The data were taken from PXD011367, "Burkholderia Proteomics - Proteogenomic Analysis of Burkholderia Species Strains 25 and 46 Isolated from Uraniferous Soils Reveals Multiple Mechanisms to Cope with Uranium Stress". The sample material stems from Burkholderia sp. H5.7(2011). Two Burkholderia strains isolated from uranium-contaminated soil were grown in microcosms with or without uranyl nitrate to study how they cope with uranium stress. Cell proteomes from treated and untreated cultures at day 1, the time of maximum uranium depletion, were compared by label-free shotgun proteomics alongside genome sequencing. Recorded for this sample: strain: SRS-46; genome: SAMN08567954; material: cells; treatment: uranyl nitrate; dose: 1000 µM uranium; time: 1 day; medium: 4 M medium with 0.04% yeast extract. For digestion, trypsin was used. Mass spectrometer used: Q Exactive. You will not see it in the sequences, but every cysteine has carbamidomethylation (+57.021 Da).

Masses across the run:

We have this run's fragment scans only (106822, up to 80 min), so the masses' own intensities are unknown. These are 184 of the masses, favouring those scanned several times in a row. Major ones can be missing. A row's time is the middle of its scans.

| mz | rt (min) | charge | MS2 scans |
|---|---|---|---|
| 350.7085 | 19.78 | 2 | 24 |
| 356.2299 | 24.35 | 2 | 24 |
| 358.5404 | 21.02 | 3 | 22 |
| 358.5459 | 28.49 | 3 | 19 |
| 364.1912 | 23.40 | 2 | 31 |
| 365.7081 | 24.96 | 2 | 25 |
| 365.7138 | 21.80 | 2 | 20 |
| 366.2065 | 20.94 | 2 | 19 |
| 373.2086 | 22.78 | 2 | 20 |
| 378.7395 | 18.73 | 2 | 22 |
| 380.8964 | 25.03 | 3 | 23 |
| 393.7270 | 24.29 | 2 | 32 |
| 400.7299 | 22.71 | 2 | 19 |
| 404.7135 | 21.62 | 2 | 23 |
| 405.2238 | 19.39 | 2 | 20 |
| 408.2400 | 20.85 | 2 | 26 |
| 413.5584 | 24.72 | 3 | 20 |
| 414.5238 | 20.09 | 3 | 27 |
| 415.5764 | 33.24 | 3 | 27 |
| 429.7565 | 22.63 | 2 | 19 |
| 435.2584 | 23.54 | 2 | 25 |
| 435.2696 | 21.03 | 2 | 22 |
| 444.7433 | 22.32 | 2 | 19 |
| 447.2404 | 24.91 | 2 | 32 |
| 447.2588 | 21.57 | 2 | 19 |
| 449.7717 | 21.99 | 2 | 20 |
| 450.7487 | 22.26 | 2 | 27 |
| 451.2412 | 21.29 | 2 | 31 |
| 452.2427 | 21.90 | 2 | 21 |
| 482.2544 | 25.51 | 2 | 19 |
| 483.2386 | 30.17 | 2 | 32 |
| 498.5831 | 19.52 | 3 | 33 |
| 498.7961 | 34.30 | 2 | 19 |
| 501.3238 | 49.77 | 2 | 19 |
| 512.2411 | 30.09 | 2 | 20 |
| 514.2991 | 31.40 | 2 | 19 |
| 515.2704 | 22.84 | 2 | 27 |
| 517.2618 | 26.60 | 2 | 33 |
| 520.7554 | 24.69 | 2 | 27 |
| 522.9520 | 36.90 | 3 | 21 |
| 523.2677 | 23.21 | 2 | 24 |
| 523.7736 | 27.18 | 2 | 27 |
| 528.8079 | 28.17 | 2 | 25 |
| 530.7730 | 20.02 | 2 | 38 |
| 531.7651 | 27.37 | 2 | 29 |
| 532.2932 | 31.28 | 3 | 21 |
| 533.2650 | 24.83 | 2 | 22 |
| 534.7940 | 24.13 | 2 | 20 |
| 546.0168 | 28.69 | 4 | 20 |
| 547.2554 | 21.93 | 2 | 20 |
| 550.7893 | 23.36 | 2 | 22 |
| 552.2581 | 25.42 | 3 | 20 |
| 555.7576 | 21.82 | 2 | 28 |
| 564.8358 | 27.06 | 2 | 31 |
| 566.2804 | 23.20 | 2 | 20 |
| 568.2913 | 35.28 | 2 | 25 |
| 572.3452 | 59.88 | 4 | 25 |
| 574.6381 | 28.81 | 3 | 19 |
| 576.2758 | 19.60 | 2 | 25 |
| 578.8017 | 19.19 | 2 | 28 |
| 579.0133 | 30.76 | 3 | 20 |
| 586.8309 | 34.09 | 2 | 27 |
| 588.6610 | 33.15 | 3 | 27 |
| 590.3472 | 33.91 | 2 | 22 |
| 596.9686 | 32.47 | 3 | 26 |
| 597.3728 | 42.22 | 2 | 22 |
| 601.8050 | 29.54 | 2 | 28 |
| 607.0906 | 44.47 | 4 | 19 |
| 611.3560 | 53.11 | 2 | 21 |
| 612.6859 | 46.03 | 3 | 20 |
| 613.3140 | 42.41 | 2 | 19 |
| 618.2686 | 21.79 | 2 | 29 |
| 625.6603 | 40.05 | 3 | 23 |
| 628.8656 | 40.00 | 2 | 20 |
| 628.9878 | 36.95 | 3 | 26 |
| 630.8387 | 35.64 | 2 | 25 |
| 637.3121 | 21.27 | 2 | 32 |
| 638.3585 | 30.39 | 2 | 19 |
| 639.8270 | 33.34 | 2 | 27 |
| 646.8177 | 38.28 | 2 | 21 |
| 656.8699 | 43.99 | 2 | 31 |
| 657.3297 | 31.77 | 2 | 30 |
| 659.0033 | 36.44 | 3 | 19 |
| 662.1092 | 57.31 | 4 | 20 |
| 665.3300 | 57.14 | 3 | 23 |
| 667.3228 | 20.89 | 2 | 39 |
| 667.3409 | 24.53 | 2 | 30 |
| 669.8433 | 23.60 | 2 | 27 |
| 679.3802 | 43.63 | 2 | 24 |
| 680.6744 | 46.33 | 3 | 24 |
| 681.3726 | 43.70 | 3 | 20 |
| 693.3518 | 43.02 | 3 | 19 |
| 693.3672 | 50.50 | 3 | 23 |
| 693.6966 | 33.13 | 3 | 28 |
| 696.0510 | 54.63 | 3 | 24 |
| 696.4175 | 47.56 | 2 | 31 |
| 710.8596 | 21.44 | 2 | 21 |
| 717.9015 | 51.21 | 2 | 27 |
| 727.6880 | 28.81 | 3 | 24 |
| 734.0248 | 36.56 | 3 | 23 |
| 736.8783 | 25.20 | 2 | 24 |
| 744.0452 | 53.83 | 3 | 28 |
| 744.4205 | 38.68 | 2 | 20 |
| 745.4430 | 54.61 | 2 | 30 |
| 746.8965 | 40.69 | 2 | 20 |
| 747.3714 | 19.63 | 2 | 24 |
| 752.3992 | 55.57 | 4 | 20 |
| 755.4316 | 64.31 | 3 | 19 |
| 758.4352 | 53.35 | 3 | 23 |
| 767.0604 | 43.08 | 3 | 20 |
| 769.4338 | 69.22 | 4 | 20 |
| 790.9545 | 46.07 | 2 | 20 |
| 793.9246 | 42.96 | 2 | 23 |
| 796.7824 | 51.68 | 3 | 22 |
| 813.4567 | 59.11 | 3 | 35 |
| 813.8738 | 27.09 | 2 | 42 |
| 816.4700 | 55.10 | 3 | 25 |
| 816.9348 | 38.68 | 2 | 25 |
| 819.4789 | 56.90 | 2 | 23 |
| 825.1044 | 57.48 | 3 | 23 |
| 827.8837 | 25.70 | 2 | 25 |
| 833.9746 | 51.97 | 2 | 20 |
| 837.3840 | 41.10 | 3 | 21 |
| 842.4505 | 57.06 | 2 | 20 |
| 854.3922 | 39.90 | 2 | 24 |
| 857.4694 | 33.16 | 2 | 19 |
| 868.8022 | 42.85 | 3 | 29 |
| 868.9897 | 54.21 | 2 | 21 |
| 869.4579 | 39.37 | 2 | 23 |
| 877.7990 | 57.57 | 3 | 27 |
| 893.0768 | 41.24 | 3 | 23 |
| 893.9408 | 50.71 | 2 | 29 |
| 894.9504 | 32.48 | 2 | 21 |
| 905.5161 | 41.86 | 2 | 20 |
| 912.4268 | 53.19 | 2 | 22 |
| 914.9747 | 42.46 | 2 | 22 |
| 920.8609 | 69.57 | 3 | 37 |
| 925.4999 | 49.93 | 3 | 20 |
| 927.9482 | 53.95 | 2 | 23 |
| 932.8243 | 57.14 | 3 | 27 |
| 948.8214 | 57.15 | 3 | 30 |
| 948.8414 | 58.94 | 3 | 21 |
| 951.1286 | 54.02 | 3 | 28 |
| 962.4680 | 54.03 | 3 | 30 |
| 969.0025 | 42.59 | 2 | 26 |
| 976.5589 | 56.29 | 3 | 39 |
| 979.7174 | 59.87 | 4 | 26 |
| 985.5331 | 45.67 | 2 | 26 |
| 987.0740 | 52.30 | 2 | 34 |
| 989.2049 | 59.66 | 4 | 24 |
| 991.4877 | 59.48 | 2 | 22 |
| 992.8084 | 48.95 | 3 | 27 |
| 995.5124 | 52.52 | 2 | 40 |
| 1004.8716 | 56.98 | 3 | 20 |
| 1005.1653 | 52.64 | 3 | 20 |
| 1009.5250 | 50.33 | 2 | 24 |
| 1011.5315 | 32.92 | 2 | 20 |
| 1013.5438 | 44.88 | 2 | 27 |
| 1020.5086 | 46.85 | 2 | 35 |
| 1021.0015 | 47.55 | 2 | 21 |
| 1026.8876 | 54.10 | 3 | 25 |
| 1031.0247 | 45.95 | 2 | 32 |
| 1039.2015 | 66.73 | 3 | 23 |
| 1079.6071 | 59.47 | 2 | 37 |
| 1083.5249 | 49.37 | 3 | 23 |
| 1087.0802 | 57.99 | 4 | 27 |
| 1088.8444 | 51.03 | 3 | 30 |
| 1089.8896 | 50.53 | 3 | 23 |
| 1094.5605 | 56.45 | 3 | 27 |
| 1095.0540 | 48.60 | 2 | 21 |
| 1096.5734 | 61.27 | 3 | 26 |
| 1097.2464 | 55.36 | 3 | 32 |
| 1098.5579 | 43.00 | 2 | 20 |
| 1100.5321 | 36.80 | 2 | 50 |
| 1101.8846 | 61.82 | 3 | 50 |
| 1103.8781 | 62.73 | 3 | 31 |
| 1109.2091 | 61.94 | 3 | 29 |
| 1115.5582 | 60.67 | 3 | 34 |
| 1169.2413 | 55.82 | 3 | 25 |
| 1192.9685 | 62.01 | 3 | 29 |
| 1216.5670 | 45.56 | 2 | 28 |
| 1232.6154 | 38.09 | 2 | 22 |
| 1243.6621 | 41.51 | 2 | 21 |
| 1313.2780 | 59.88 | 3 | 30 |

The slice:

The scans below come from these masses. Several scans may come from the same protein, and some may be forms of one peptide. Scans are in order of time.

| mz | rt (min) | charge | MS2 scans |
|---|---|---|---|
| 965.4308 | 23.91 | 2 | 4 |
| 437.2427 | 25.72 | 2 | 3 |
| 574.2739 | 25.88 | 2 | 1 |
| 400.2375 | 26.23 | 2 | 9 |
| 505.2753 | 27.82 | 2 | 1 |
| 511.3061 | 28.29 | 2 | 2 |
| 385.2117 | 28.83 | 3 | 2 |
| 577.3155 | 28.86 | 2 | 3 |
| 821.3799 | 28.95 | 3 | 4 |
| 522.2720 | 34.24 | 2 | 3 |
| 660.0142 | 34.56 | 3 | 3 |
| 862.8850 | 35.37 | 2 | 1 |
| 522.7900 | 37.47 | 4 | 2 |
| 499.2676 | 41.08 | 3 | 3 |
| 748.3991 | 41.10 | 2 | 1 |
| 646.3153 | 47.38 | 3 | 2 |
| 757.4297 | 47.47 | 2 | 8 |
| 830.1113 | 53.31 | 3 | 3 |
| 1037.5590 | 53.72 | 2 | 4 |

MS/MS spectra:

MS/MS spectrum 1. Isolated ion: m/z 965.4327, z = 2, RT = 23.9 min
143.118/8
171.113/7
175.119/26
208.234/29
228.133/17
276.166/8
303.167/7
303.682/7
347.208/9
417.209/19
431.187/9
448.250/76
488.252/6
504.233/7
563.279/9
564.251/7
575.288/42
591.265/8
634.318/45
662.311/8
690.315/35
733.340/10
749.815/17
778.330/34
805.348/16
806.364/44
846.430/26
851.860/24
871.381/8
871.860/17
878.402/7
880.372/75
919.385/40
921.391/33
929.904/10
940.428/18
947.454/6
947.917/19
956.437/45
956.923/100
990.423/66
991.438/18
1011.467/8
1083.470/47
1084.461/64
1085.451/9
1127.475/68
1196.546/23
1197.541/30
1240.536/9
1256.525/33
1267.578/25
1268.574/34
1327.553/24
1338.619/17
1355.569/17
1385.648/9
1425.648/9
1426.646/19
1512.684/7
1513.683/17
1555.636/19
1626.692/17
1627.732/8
ID: AVGFGGNAEHANDDNNATR
Confidence in the match: confident, 99%
What each peak is: a2 143.118 | b2 171.113 | y1 175.119 | b3 228.133 | y2 276.166 | y3 347.208 | y10++ 564.251 | y5 575.288 | y6 690.315 | y14++ 749.815 | y15++ 778.330 | y7 805.348 | y16++ 851.860 | y17-NH3++ 871.860 | y17++ 880.372 | y8 919.385 | y18-NH3++ 921.391 | y18++ 929.904 | b10 940.428 | parent-NH3++ 956.923 | y9 990.423 | b11 1011.467 | y10 1127.475 | b13 1240.536 | y11 1256.525 | y12 1327.553 | b14 1355.569 | y15 1555.636

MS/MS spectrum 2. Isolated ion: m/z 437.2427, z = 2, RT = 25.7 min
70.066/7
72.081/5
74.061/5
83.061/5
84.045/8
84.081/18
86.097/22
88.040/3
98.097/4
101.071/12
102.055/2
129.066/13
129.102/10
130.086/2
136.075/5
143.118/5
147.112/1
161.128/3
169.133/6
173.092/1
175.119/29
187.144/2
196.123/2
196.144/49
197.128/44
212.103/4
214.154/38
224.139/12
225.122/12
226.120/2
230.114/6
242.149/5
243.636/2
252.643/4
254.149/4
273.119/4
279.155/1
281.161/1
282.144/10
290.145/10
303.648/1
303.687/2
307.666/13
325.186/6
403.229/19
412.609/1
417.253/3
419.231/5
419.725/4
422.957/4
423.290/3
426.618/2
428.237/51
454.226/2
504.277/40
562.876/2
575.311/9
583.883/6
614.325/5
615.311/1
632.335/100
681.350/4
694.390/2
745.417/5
ID: QIGATLDR
Confidence in the match: confident, 99%
What each peak is: imm(T) 74.061 | imm(Q-NH3) 84.045 | imm(L/I) 86.097 | imm(D) 88.040 | a1 101.071 | int(GA) 129.066 | int(AT) 173.092 | y1 175.119 | int(GAT-H2O) 212.103 | a2 214.154 | b2-H2O 224.139 | b2-NH3 225.122 | int(GAT) 230.114 | b2 242.149 | y4-H2O++ 243.636 | y4++ 252.643 | y2-NH3 273.119 | y5-H2O++ 279.155 | b3-H2O 281.161 | b3-NH3 282.144 | y2 290.145 | y6-H2O++ 307.666 | y3 403.229 | parent-H2O++ 428.237 | b5-NH3 454.226 | y4 504.277 | y5 575.311 | y6-H2O 614.325 | y6-NH3 615.311 | y6 632.335 | b7-H2O 681.350 | y7 745.417

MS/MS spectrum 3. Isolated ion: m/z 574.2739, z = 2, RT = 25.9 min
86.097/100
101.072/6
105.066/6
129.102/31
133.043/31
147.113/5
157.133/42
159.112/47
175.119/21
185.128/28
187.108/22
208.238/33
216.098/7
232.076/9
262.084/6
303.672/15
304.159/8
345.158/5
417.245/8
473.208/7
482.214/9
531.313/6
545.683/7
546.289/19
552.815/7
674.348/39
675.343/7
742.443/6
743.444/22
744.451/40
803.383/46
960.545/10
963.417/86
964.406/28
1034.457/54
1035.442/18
ID: LACEQELER
Confidence in the match: possible, 50%
Other possibilities: IACEQELER [possible, 50%]
What each peak is, assuming the first: imm(L/I) 86.097 | imm(Q) 101.072 | imm(C(cam)) 133.043 | a2 157.133 | y1 175.119 | b2 185.128 | int(AC) 232.076 | y2 304.159 | b3 345.158 | y3 417.245 | y7-H2O++ 473.208 | y7++ 482.214 | y4 546.289 | y5 674.348 | y6 803.383 | y7 963.417 | y8 1034.457

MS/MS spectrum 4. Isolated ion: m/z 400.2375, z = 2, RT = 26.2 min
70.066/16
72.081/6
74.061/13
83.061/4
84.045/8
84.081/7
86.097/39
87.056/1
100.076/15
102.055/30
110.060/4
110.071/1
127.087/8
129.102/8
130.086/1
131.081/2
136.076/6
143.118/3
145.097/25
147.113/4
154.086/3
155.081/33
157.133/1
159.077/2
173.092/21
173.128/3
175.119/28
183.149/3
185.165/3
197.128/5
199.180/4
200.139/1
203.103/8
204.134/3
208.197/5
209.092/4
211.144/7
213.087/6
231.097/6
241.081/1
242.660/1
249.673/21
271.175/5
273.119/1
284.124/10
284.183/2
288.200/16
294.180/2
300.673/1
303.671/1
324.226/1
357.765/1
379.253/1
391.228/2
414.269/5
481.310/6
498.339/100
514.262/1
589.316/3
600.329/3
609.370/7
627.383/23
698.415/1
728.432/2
ID: ATEPLIR
Confidence in the match: probable, 95%
What each peak is: imm(P) 70.066 | imm(T) 74.061 | imm(E-H2O) 84.045 | imm(L/I) 86.097 | imm(E) 102.055 | a2 145.097 | b2-H2O 155.081 | b2 173.092 | y1 175.119 | int(PL-CO) 183.149 | int(TE-CO) 203.103 | int(PL) 211.144 | int(TE-H2O) 213.087 | int(TE) 231.097 | y4++ 249.673 | y2-NH3 271.175 | b3-H2O 284.124 | y2 288.200 | int(PLI) 324.226 | parent-H2O++ 391.228 | y4-NH3 481.310 | y4 498.339 | y5-H2O 609.370 | y5 627.383 | y6 728.432

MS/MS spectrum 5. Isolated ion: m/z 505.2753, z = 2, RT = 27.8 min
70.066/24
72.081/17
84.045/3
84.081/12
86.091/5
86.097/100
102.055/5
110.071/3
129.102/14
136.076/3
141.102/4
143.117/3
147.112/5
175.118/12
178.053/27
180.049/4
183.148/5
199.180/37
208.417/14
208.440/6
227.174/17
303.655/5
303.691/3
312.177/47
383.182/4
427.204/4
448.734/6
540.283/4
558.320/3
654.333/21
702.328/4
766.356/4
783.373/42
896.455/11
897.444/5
ID: ILENLDHR
Confidence in the match: confident, 99%
What each peak is: imm(E-H2O) 84.045 | imm(L/I) 86.097 | imm(E) 102.055 | imm(H) 110.071 | y1 175.118 | a2 199.180 | b2 227.174 | y2 312.177 | y6-H2O++ 383.182 | y3 427.204 | y7++ 448.734 | y4 540.283 | y5 654.333 | y6 783.373 | y7 896.455

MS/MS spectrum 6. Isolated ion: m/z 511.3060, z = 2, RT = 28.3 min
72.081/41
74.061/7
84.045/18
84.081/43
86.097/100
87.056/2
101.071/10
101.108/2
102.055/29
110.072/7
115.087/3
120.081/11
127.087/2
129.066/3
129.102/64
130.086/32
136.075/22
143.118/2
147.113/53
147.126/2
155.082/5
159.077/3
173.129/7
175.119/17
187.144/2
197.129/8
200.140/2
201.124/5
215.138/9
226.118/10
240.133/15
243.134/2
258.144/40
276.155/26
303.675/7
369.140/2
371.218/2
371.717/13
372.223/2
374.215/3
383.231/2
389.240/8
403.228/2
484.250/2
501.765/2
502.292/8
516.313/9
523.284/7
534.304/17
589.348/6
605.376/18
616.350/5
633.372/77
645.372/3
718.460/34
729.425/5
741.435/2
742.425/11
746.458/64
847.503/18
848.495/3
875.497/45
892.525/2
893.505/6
ID: RLYTVIEK
Confidence in the match: confident, 99%
What each peak is: imm(V) 72.081 | imm(T) 74.061 | imm(E-H2O) 84.045 | imm(K-NH3) 84.081 | imm(L/I) 86.097 | imm(K) 101.108 | imm(E) 102.055 | y1-H2O 129.102 | y1-NH3 130.086 | imm(Y) 136.075 | y1 147.113 | int(TV-CO) 173.129 | int(TV) 201.124 | int(IE-CO) 215.138 | int(IE) 243.134 | y2-H2O 258.144 | y2 276.155 | y3 389.240 | b4 534.304 | a5 605.376 | b5-NH3 616.350 | b5 633.372 | a6 718.460 | b6-NH3 729.425 | b6 746.458 | a7 847.503 | b7 875.497

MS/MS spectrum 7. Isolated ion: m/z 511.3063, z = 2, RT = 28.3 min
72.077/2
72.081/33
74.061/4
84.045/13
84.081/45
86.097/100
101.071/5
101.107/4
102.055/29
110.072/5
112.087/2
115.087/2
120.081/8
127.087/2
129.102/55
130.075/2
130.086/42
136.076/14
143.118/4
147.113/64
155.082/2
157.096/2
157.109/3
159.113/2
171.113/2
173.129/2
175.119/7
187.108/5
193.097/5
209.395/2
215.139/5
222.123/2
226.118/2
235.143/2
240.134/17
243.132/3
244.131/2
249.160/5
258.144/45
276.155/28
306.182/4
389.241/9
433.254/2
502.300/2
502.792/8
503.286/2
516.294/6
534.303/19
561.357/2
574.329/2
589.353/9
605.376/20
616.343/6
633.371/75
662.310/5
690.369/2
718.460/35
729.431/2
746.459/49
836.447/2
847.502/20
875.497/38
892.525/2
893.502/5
The same precursor as scan 6 and at about the same time. Shared peaks include scan 6's b4, b5, b6, b7, y1, y2 and y3.
ID: RLYTVIEK
Confidence in the match: confident, 99%
What each peak is: imm(V) 72.081 | imm(T) 74.061 | imm(E-H2O) 84.045 | imm(K-NH3) 84.081 | imm(L/I) 86.097 | imm(K) 101.107 | imm(E) 102.055 | imm(R-NH3) 112.087 | y1-H2O 129.102 | y1-NH3 130.086 | imm(Y) 136.076 | y1 147.113 | int(IE-CO) 215.139 | int(IE) 243.132 | y2-H2O 258.144 | y2 276.155 | y3 389.241 | b3 433.254 | parent-H2O++ 502.300 | parent-NH3++ 502.792 | b4-H2O 516.294 | b4 534.303 | y5 589.353 | a5 605.376 | b5-NH3 616.343 | b5 633.371 | a6 718.460 | b6-NH3 729.431 | b6 746.459 | a7 847.502 | b7 875.497

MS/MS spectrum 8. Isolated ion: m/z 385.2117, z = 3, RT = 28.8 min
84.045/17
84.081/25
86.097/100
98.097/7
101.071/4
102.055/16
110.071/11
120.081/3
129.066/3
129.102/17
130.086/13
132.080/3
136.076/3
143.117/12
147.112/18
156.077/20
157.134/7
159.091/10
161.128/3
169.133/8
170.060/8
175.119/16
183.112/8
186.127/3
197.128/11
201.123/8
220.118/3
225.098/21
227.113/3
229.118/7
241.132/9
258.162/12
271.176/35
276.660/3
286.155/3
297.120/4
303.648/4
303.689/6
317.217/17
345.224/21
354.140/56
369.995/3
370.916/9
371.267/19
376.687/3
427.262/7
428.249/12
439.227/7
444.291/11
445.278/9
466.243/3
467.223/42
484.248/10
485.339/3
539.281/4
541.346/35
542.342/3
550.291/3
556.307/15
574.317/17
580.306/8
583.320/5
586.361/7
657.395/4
ID: SHEIIEQGLK
Confidence in the match: confident, 99%
What each peak is: imm(E-H2O) 84.045 | imm(K-NH3) 84.081 | imm(L/I) 86.097 | imm(Q) 101.071 | imm(E) 102.055 | imm(H) 110.071 | y1-H2O 129.102 | y1-NH3 130.086 | y1 147.112 | b2 225.098 | y3 317.217 | b3 354.140 | y4-H2O 427.262 | y4-NH3 428.249 | a4 439.227 | y4 445.278 | b4 467.223 | y5-H2O 556.307 | y5 574.317 | b5 580.306

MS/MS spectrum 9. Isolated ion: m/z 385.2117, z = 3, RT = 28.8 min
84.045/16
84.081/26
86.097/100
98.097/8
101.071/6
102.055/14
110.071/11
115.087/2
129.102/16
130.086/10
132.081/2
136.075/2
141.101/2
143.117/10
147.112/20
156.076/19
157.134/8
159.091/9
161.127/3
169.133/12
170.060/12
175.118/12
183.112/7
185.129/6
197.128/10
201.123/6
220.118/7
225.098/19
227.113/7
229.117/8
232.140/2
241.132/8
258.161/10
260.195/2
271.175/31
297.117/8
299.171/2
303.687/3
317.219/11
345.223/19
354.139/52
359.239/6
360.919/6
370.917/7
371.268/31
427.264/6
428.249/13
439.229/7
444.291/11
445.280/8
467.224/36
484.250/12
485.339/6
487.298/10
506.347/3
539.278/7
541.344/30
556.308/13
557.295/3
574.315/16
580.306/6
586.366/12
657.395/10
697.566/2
The same precursor as scan 8 and at about the same time. Recurring here: that scan's b2, b3, b4, b5, y1, y3, y4 and y5.
ID: SHEIIEQGLK
Confidence in the match: confident, 99%
What each peak is: imm(E-H2O) 84.045 | imm(K-NH3) 84.081 | imm(L/I) 86.097 | imm(Q) 101.071 | imm(E) 102.055 | imm(H) 110.071 | y1-H2O 129.102 | y1-NH3 130.086 | y1 147.112 | b2 225.098 | y2 260.195 | int(QGL) 299.171 | y3 317.219 | b3 354.139 | y4-H2O 427.264 | y4-NH3 428.249 | a4 439.229 | y4 445.280 | b4 467.224 | y5-H2O 556.308 | y5-NH3 557.295 | y5 574.315 | b5 580.306

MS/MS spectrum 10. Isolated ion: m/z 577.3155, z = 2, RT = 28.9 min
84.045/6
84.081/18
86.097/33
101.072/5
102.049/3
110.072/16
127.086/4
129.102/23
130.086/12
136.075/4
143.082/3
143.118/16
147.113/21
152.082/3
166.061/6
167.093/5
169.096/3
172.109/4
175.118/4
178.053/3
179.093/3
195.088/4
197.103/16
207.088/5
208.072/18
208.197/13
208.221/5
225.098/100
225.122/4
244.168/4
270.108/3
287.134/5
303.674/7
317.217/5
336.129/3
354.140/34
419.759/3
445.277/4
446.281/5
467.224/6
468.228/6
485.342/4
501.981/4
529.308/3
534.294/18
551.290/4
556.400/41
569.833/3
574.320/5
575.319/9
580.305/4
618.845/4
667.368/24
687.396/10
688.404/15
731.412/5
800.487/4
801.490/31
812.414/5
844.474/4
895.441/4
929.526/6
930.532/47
Same neutral mass as scan 8, at another charge and at about the same time. The peaks in common include that scan's b2, b3, b4, b5, y1, y3, y4 and y5.
ID: SHEIIEQGLK
Confidence in the match: confident, 99%
What each peak is: imm(E-H2O) 84.045 | imm(K-NH3) 84.081 | imm(L/I) 86.097 | imm(Q) 101.072 | imm(H) 110.072 | y1-H2O 129.102 | y1-NH3 130.086 | y1 147.113 | a2 197.103 | b2-H2O 207.088 | b2 225.098 | y3 317.217 | b3-H2O 336.129 | b3 354.140 | y4 445.277 | b4 467.224 | y5 574.320 | b5 580.305 | y6 687.396 | y7 800.487 | y8 929.526

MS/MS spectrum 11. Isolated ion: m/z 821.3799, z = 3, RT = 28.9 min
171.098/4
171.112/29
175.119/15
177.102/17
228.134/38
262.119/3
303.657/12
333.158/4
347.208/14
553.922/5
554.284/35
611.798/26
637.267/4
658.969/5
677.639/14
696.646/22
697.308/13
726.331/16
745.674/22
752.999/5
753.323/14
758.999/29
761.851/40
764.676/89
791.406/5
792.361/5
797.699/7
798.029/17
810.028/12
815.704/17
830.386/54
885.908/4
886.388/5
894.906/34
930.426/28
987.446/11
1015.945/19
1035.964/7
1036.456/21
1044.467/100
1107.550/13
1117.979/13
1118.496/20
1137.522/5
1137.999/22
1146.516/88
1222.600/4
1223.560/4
Relative to scan 1, the neutral mass is about 532.27 Da heavier. Recurring here: scan 1's b2, b3 and y1. Moved by the same mass, divided by the ion's charge: that scan's y5 to 1107.550 (y9 here), y6 to 1222.600 (y10 here), y10++ to 830.386 (y14++ here), y14++ to 1015.945 (y18++ here), y15++ to 1044.467 (y19++ here).
ID: AVGFGGNAEHANDDNNATRQTFR
Confidence in the match: confident, 99%
What each peak is: b2 171.112 | y1 175.119 | b3 228.134 | int(GFG) 262.119 | y9++ 554.284 | y10++ 611.798 | y12++ 726.331 | y13++ 761.851 | y21+++ 764.676 | y6-NH3 791.406 | y22+++ 797.699 | y22+++ M+1 798.029 | parent-NH3+++ 815.704 | y14++ 830.386 | y15-H2O++ 885.908 | y15-NH3++ 886.388 | y15++ 894.906 | y16++ 930.426 | y17++ 987.446 | y18++ 1015.945 | y19-NH3++ 1035.964 | y19++ 1044.467 | y9 1107.550 | y20++ 1117.979 | y21-H2O++ 1137.522 | y21-NH3++ 1137.999 | y21++ 1146.516 | y10 1222.600

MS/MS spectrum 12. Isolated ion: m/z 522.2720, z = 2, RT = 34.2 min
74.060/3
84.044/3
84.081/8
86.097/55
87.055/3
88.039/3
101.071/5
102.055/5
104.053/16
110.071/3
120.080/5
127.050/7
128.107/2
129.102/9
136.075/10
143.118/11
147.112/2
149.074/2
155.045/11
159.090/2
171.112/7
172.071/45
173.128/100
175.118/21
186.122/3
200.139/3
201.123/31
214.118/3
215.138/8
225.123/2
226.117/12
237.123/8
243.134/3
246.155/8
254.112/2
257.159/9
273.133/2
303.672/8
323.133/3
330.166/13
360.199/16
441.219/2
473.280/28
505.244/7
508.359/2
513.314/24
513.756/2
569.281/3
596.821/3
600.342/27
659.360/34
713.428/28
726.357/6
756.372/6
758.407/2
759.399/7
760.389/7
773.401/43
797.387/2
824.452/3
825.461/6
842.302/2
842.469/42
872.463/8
ID: GNVNWLNAR
Confidence in the match: confident, 99%
What each peak is: imm(L/I) 86.097 | imm(N) 87.055 | b2-NH3 155.045 | imm(W) 159.090 | b2 172.071 | y1 175.118 | y2 246.155 | b3-NH3 254.112 | y3 360.199 | y4 473.280 | parent-NH3++ 513.756 | y5 659.360 | y6-NH3 756.372 | y6 773.401 | y7 872.463

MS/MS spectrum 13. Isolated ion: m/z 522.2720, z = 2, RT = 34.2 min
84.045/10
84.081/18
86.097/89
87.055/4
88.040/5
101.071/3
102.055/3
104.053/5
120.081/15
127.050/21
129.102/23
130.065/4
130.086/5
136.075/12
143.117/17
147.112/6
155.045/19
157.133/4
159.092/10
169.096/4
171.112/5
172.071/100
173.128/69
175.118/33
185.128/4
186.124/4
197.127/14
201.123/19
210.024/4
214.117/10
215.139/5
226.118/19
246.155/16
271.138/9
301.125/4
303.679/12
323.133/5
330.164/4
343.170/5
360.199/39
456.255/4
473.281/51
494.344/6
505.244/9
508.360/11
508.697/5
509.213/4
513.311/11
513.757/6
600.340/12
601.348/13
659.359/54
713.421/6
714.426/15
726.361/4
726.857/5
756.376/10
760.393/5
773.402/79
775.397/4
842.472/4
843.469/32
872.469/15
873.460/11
Same precursor as scan 12 and at about the same time. Recurring here: scan 12's b2, y1, y2, y3, y4, y5, y6 and y7.
ID: GNVNWLNAR
Confidence in the match: confident, 99%
What each peak is: imm(L/I) 86.097 | imm(N) 87.055 | b2-NH3 155.045 | imm(W) 159.092 | b2 172.071 | y1 175.118 | int(NV-CO) 186.124 | int(NV) 214.117 | y2 246.155 | b3 271.138 | y3-NH3 343.170 | y3 360.199 | y4-NH3 456.255 | y4 473.281 | parent-NH3++ 513.757 | y5 659.359 | y6-NH3 756.376 | y6 773.402 | y7 872.469

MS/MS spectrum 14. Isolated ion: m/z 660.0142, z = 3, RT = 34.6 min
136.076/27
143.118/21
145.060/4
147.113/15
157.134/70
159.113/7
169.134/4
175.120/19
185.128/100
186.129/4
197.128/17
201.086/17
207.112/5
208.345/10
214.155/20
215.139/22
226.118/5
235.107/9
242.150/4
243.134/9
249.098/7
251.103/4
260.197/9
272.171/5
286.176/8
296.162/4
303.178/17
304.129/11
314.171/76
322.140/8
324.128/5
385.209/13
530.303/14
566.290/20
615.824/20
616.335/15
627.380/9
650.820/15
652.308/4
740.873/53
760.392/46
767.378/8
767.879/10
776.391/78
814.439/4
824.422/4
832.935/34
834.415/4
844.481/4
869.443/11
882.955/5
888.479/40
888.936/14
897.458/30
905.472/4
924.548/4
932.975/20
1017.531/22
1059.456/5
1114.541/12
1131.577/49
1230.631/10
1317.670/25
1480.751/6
ID: LAEIAYSVNEKTENIGAR
Confidence in the match: confident, 99%
What each peak is: imm(Y) 136.076 | a2 157.134 | y1 175.120 | b2 185.128 | int(AE) 201.086 | int(AY-CO) 207.112 | int(EI-CO) 215.139 | int(AY) 235.107 | int(IGA) 242.150 | int(EI) 243.134 | int(YS) 251.103 | a3 286.176 | b3-H2O 296.162 | y3 303.178 | int(AYS-H2O) 304.129 | b3 314.171 | int(AYS) 322.140 | int(AEIA) 385.209 | y5 530.303 | y10++ 566.290 | y11++ 615.824 | y12-NH3++ 650.820 | y13++ 740.873 | y7 760.392 | y14-H2O++ 767.378 | y14-NH3++ 767.879 | y14++ 776.391 | y15-NH3++ 824.422 | y15++ 832.935 | y8 888.479 | y16-NH3++ 888.936 | y16++ 897.458 | y17++ 932.975 | y9 1017.531 | y10-NH3 1114.541 | y10 1131.577 | y11 1230.631 | y12 1317.670 | y13 1480.751

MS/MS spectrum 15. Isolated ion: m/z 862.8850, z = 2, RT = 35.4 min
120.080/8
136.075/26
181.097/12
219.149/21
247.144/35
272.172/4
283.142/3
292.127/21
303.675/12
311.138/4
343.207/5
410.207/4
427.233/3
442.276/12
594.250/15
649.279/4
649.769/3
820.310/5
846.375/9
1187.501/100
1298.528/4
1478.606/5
ID: VFYQPEDCEDVAPR
Confidence in the match: confident, 99%
What each peak is: imm(F) 120.080 | imm(Y) 136.075 | a2 219.149 | b2 247.144 | y2 272.172 | int(FY-CO) 283.142 | int(YQ) 292.127 | int(FY) 311.138 | y3 343.207 | b3 410.207 | y4 442.276 | y10++ 594.250 | y11-H2O++ 649.279 | y11-NH3++ 649.769 | y7 846.375 | y10 1187.501 | y11-NH3 1298.528 | y12 1478.606

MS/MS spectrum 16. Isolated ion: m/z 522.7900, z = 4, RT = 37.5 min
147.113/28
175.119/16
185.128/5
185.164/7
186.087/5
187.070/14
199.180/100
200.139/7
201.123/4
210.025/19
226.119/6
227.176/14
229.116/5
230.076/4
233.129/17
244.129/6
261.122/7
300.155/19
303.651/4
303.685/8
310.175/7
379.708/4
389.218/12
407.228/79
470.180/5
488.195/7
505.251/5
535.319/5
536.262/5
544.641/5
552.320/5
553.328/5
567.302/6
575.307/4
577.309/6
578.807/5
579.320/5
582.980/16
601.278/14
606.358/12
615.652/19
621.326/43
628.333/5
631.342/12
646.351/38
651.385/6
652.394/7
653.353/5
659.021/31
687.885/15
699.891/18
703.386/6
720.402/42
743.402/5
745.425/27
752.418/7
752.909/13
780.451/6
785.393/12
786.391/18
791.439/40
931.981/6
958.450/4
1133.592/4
ID: IIDDKELKDNLANAKPYK
Confidence in the match: confident, 99%
What each peak is: y1 147.113 | int(LA) 185.128 | int(AN) 186.087 | a2 199.180 | int(AK) 200.139 | int(ID-CO) 201.123 | b2 227.176 | int(ID) 229.116 | int(DN) 230.076 | int(PY-CO) 233.129 | int(DK) 244.129 | int(PY) 261.122 | y5++ 303.685 | y2 310.175 | y3-H2O 389.218 | y3 407.228 | int(DDKE) 488.195 | y4 535.319 | y14+++ 544.641 | y10++ 567.302 | y15+++ 582.980 | y5 606.358 | y16+++ 621.326 | y11++ 631.342 | y17+++ 659.021 | y12++ 687.885 | y6-NH3 703.386 | y6 720.402 | y13-H2O++ 743.402 | y13++ 752.418 | y7 791.439 | y10 1133.592

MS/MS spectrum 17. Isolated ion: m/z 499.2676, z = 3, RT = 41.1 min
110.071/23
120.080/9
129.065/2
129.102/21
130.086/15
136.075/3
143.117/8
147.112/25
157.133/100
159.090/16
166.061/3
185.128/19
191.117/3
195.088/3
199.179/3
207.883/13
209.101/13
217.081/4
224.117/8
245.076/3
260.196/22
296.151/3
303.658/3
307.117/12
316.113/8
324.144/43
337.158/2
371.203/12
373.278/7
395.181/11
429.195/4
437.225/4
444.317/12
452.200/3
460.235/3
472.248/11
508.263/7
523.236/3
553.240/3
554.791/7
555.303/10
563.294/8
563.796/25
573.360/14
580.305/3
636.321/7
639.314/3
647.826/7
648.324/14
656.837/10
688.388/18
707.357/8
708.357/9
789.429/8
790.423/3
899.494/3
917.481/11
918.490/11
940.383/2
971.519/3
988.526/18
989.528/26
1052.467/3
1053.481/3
ID: ALWHAGATDEALLK
Confidence in the match: confident, 99%
What each peak is: imm(H) 110.071 | int(AG) 129.065 | y1-H2O 129.102 | y1-NH3 130.086 | y1 147.112 | a2 157.133 | imm(W) 159.090 | b2 185.128 | int(HA) 209.101 | int(TD) 217.081 | int(DE) 245.076 | y2 260.196 | int(WH-CO) 296.151 | int(DEA) 316.113 | int(WH) 324.144 | int(HAGA) 337.158 | b3 371.203 | y3 373.278 | int(WHA) 395.181 | int(DEAL) 429.195 | int(LWH) 437.225 | y4 444.317 | int(WHAG) 452.200 | b4 508.263 | y11++ 563.294 | y5 573.360 | b6 636.321 | y12-NH3++ 647.826 | y6 688.388 | b7 707.357 | y7 789.429 | y9 917.481 | y9 M+1 918.490 | y10 988.526 | b10 1052.467

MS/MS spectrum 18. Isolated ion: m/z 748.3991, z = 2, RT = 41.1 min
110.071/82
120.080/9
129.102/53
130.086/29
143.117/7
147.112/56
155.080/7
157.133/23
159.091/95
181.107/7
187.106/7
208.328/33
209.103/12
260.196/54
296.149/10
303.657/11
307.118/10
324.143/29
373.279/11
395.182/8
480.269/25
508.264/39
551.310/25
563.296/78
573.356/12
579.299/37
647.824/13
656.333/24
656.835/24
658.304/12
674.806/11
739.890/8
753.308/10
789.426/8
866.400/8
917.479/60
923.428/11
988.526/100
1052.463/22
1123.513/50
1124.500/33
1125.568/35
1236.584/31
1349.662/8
The same neutral mass as scan 17, in a different charge state and at about the same time. The peaks in common include that scan's y1, y2, y3, y5, y7, y9, y10 and y11++.
ID: ALWHAGATDEALLK
Confidence in the match: confident, 99%
What each peak is: imm(H) 110.071 | y1-H2O 129.102 | y1-NH3 130.086 | y1 147.112 | a2 157.133 | imm(W) 159.091 | int(HA-CO) 181.107 | int(HA) 209.103 | y2 260.196 | int(WH-CO) 296.149 | int(WH) 324.143 | y3 373.279 | int(WHA) 395.182 | a4 480.269 | b4 508.264 | y11++ 563.296 | y5 573.356 | b5 579.299 | y12-NH3++ 647.824 | y12++ 656.333 | y12++ M+1 656.835 | parent-NH3++ 739.890 | y7 789.426 | y9 917.479 | b9 923.428 | y10 988.526 | b10 1052.463 | b11 1123.513 | y11 1125.568 | b12 1236.584 | b13 1349.662

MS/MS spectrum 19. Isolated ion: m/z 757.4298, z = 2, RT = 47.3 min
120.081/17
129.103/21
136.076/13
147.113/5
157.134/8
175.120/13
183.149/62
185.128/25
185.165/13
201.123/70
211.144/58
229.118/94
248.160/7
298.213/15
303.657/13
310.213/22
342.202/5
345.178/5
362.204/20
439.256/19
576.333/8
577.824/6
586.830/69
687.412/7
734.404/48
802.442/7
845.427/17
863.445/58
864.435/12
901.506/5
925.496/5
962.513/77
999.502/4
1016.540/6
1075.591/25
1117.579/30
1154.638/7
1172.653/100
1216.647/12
ID: DLLPLVEGTTINTK
Confidence in the match: confident, 99%
What each peak is: y1-H2O 129.103 | y1 147.113 | int(LP-CO) 183.149 | a2 201.123 | int(LP) 211.144 | b2 229.118 | y2 248.160 | int(PLV) 310.213 | b3 342.202 | y3-NH3 345.178 | y3 362.204 | b4 439.256 | y5 576.333 | y11-H2O++ 577.824 | y11++ 586.830 | y7 734.404 | y8-H2O 845.427 | y8 863.445 | y9 962.513 | y10 1075.591 | y11-H2O 1154.638 | y11 1172.653

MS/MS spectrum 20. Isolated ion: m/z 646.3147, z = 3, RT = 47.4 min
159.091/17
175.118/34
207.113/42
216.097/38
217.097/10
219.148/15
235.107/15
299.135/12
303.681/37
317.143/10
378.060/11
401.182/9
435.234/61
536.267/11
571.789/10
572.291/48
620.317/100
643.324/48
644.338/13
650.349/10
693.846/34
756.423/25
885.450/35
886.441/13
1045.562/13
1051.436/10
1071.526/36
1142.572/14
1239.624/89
ID: FSTNTFPAWELAHPYR
Confidence in the match: confident, 99%
What each peak is: imm(W) 159.091 | y1 175.118 | a2 207.113 | int(TN) 216.097 | b2-H2O 217.097 | b2 235.107 | int(TNT-H2O) 299.135 | int(TNT) 317.143 | y3 435.234 | y8++ 536.267 | y9++ 571.789 | y4 572.291 | y10++ 620.317 | y5 643.324 | y11++ 693.846 | y6 756.423 | y7 885.450 | y15-H2O++ 886.441 | y8 1071.526 | y9 1142.572 | y10 1239.624

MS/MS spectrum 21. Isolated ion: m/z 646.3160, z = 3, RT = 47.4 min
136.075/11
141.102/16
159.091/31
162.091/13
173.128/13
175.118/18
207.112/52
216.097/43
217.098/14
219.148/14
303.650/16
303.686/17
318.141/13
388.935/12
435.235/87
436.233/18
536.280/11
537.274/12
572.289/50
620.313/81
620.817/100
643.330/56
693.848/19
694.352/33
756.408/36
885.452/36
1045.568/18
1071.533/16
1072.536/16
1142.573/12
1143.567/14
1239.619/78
Same precursor as scan 20 and at about the same time. The peaks in common include scan 20's y5, y6, y7, y8, y9, y10, y10++ and y11++.
ID: FSTNTFPAWELAHPYR
Confidence in the match: confident, 99%
What each peak is: imm(Y) 136.075 | imm(W) 159.091 | y1 175.118 | a2 207.112 | int(TN) 216.097 | b2-H2O 217.098 | b3-H2O 318.141 | y3 435.235 | y4 572.289 | y10++ 620.313 | y10++ M+1 620.817 | y5 643.330 | y11++ 693.848 | y6 756.408 | y7 885.452 | y8 1071.533 | y8 M+1 1072.536 | y9 1142.573 | y9 M+1 1143.567 | y10 1239.619

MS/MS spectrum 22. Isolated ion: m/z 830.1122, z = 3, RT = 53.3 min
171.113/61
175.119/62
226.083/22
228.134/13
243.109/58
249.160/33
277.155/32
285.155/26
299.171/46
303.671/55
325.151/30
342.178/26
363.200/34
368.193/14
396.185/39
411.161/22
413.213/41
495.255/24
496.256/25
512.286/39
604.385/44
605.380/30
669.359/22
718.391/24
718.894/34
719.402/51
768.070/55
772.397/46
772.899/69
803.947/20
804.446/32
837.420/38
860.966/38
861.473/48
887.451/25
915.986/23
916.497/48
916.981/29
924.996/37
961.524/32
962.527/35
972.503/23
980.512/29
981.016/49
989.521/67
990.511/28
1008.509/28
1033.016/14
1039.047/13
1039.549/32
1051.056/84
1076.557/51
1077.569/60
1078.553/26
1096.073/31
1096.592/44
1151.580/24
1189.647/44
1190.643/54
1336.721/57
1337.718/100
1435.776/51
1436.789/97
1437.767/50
ID: AVQNVEQNGIVFLDEIDKITSR
Confidence in the match: confident, 99%
What each peak is: b2 171.113 | y1 175.119 | int(NGI) 285.155 | b3 299.171 | int(VQN) 342.178 | y3 363.200 | b4-NH3 396.185 | b4 413.213 | b5-NH3 495.255 | b5 512.286 | y5 604.385 | y12++ 718.391 | y12++ M+1 718.894 | y6 719.402 | y16-NH3++ 915.986 | y8 961.524 | y8 M+1 962.527 | y17-NH3++ 980.512 | y17-NH3++ M+1 981.016 | y9 1076.557 | y9 M+1 1077.569 | y10 1189.647 | y10 M+1 1190.643 | y11 1336.721 | y12 1435.776

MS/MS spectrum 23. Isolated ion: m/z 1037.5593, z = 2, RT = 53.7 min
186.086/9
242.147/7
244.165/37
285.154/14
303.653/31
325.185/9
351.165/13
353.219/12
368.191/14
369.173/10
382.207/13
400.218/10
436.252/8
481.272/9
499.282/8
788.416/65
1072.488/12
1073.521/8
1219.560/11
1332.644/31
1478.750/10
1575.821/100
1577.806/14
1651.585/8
ID: QGVTLPPAGEYGVGMIFLPK
Confidence in the match: probable, 90%
What each peak is: b2 186.086 | y2 244.165 | b3 285.154 | b4-H2O 368.191 | b4-NH3 369.173 | b5-H2O 481.272 | b5 499.282 | y15++ 788.416 | y14 1478.750 | y15 1575.821

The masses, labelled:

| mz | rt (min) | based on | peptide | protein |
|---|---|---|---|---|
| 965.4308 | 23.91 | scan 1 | AVGFGGNAEHANDDNNATR | hslU |
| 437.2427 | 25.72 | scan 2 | QIGATLDR | Glutamate synthase [NADPH] large chain (A0A107E9S3) |
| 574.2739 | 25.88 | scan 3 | LACEQELER (I or L uncertain) | Glutamate synthase [NADPH] large chain (A0A107E9S3) |
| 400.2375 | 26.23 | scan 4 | ATEPLIR | Glutamate synthase [NADPH] large chain (A0A107E9S3) |
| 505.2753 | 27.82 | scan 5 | ILENLDHR | Glutamate synthase [NADPH] large chain (A0A107E9S3) |
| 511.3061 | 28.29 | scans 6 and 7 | RLYTVIEK | hslU |
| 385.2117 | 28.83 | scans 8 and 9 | SHEIIEQGLK | Glutamate synthase [NADPH] large chain (A0A107E9S3) |
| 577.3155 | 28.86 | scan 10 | SHEIIEQGLK | Glutamate synthase [NADPH] large chain (A0A107E9S3) |
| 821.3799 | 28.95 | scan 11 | AVGFGGNAEHANDDNNATRQTFR | hslU |
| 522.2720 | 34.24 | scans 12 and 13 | GNVNWLNAR | Glutamate synthase [NADPH] large chain (A0A107E9S3) |
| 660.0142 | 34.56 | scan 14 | LAEIAYSVNEKTENIGAR | hslU |
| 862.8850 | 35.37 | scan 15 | VFYQPEDCEDVAPR | a variant or close relative of Glutamate synthase [NADPH] large chain (A0A107E9S3) |
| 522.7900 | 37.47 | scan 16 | IIDDKELKDNLANAKPYK | Glutamate synthase [NADPH] large chain (A0A107E9S3) |
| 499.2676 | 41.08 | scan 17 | ALWHAGATDEALLK | a variant or close relative of Glutamate synthase [NADPH] large chain (A0A107E9S3) |
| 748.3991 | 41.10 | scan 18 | ALWHAGATDEALLK | a variant or close relative of Glutamate synthase [NADPH] large chain (A0A107E9S3) |
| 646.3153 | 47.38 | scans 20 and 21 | FSTNTFPAWELAHPYR | Glutamate synthase [NADPH] large chain (A0A107E9S3) |
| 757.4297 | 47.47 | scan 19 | DLLPLVEGTTINTK | hslU |
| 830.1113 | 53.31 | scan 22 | AVQNVEQNGIVFLDEIDKITSR | hslU |
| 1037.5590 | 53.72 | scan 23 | QGVTLPPAGEYGVGMIFLPK | Glutamate synthase [NADPH] large chain (A0A107E9S3) |

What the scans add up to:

- Scans 1, 6, 7, 11, 14, 19 and 22: 6 peptides of ATP-dependent protease ATPase subunit HslU (hslU, A0A2S8J5D2, Burkholderia cepacia). These scans cover residues 141-163, 246-267, 284-297 and 380-405 of its 447 residues.
- Scans 2, 3, 4, 5, 8, 9, 10, 12, 13, 15, 16, 17, 18, 20, 21 and 23: 11 peptides of Glutamate synthase [NADPH] large chain (WL73_08380, A0A107E9S3, Burkholderia ubonensis) or of its close relatives.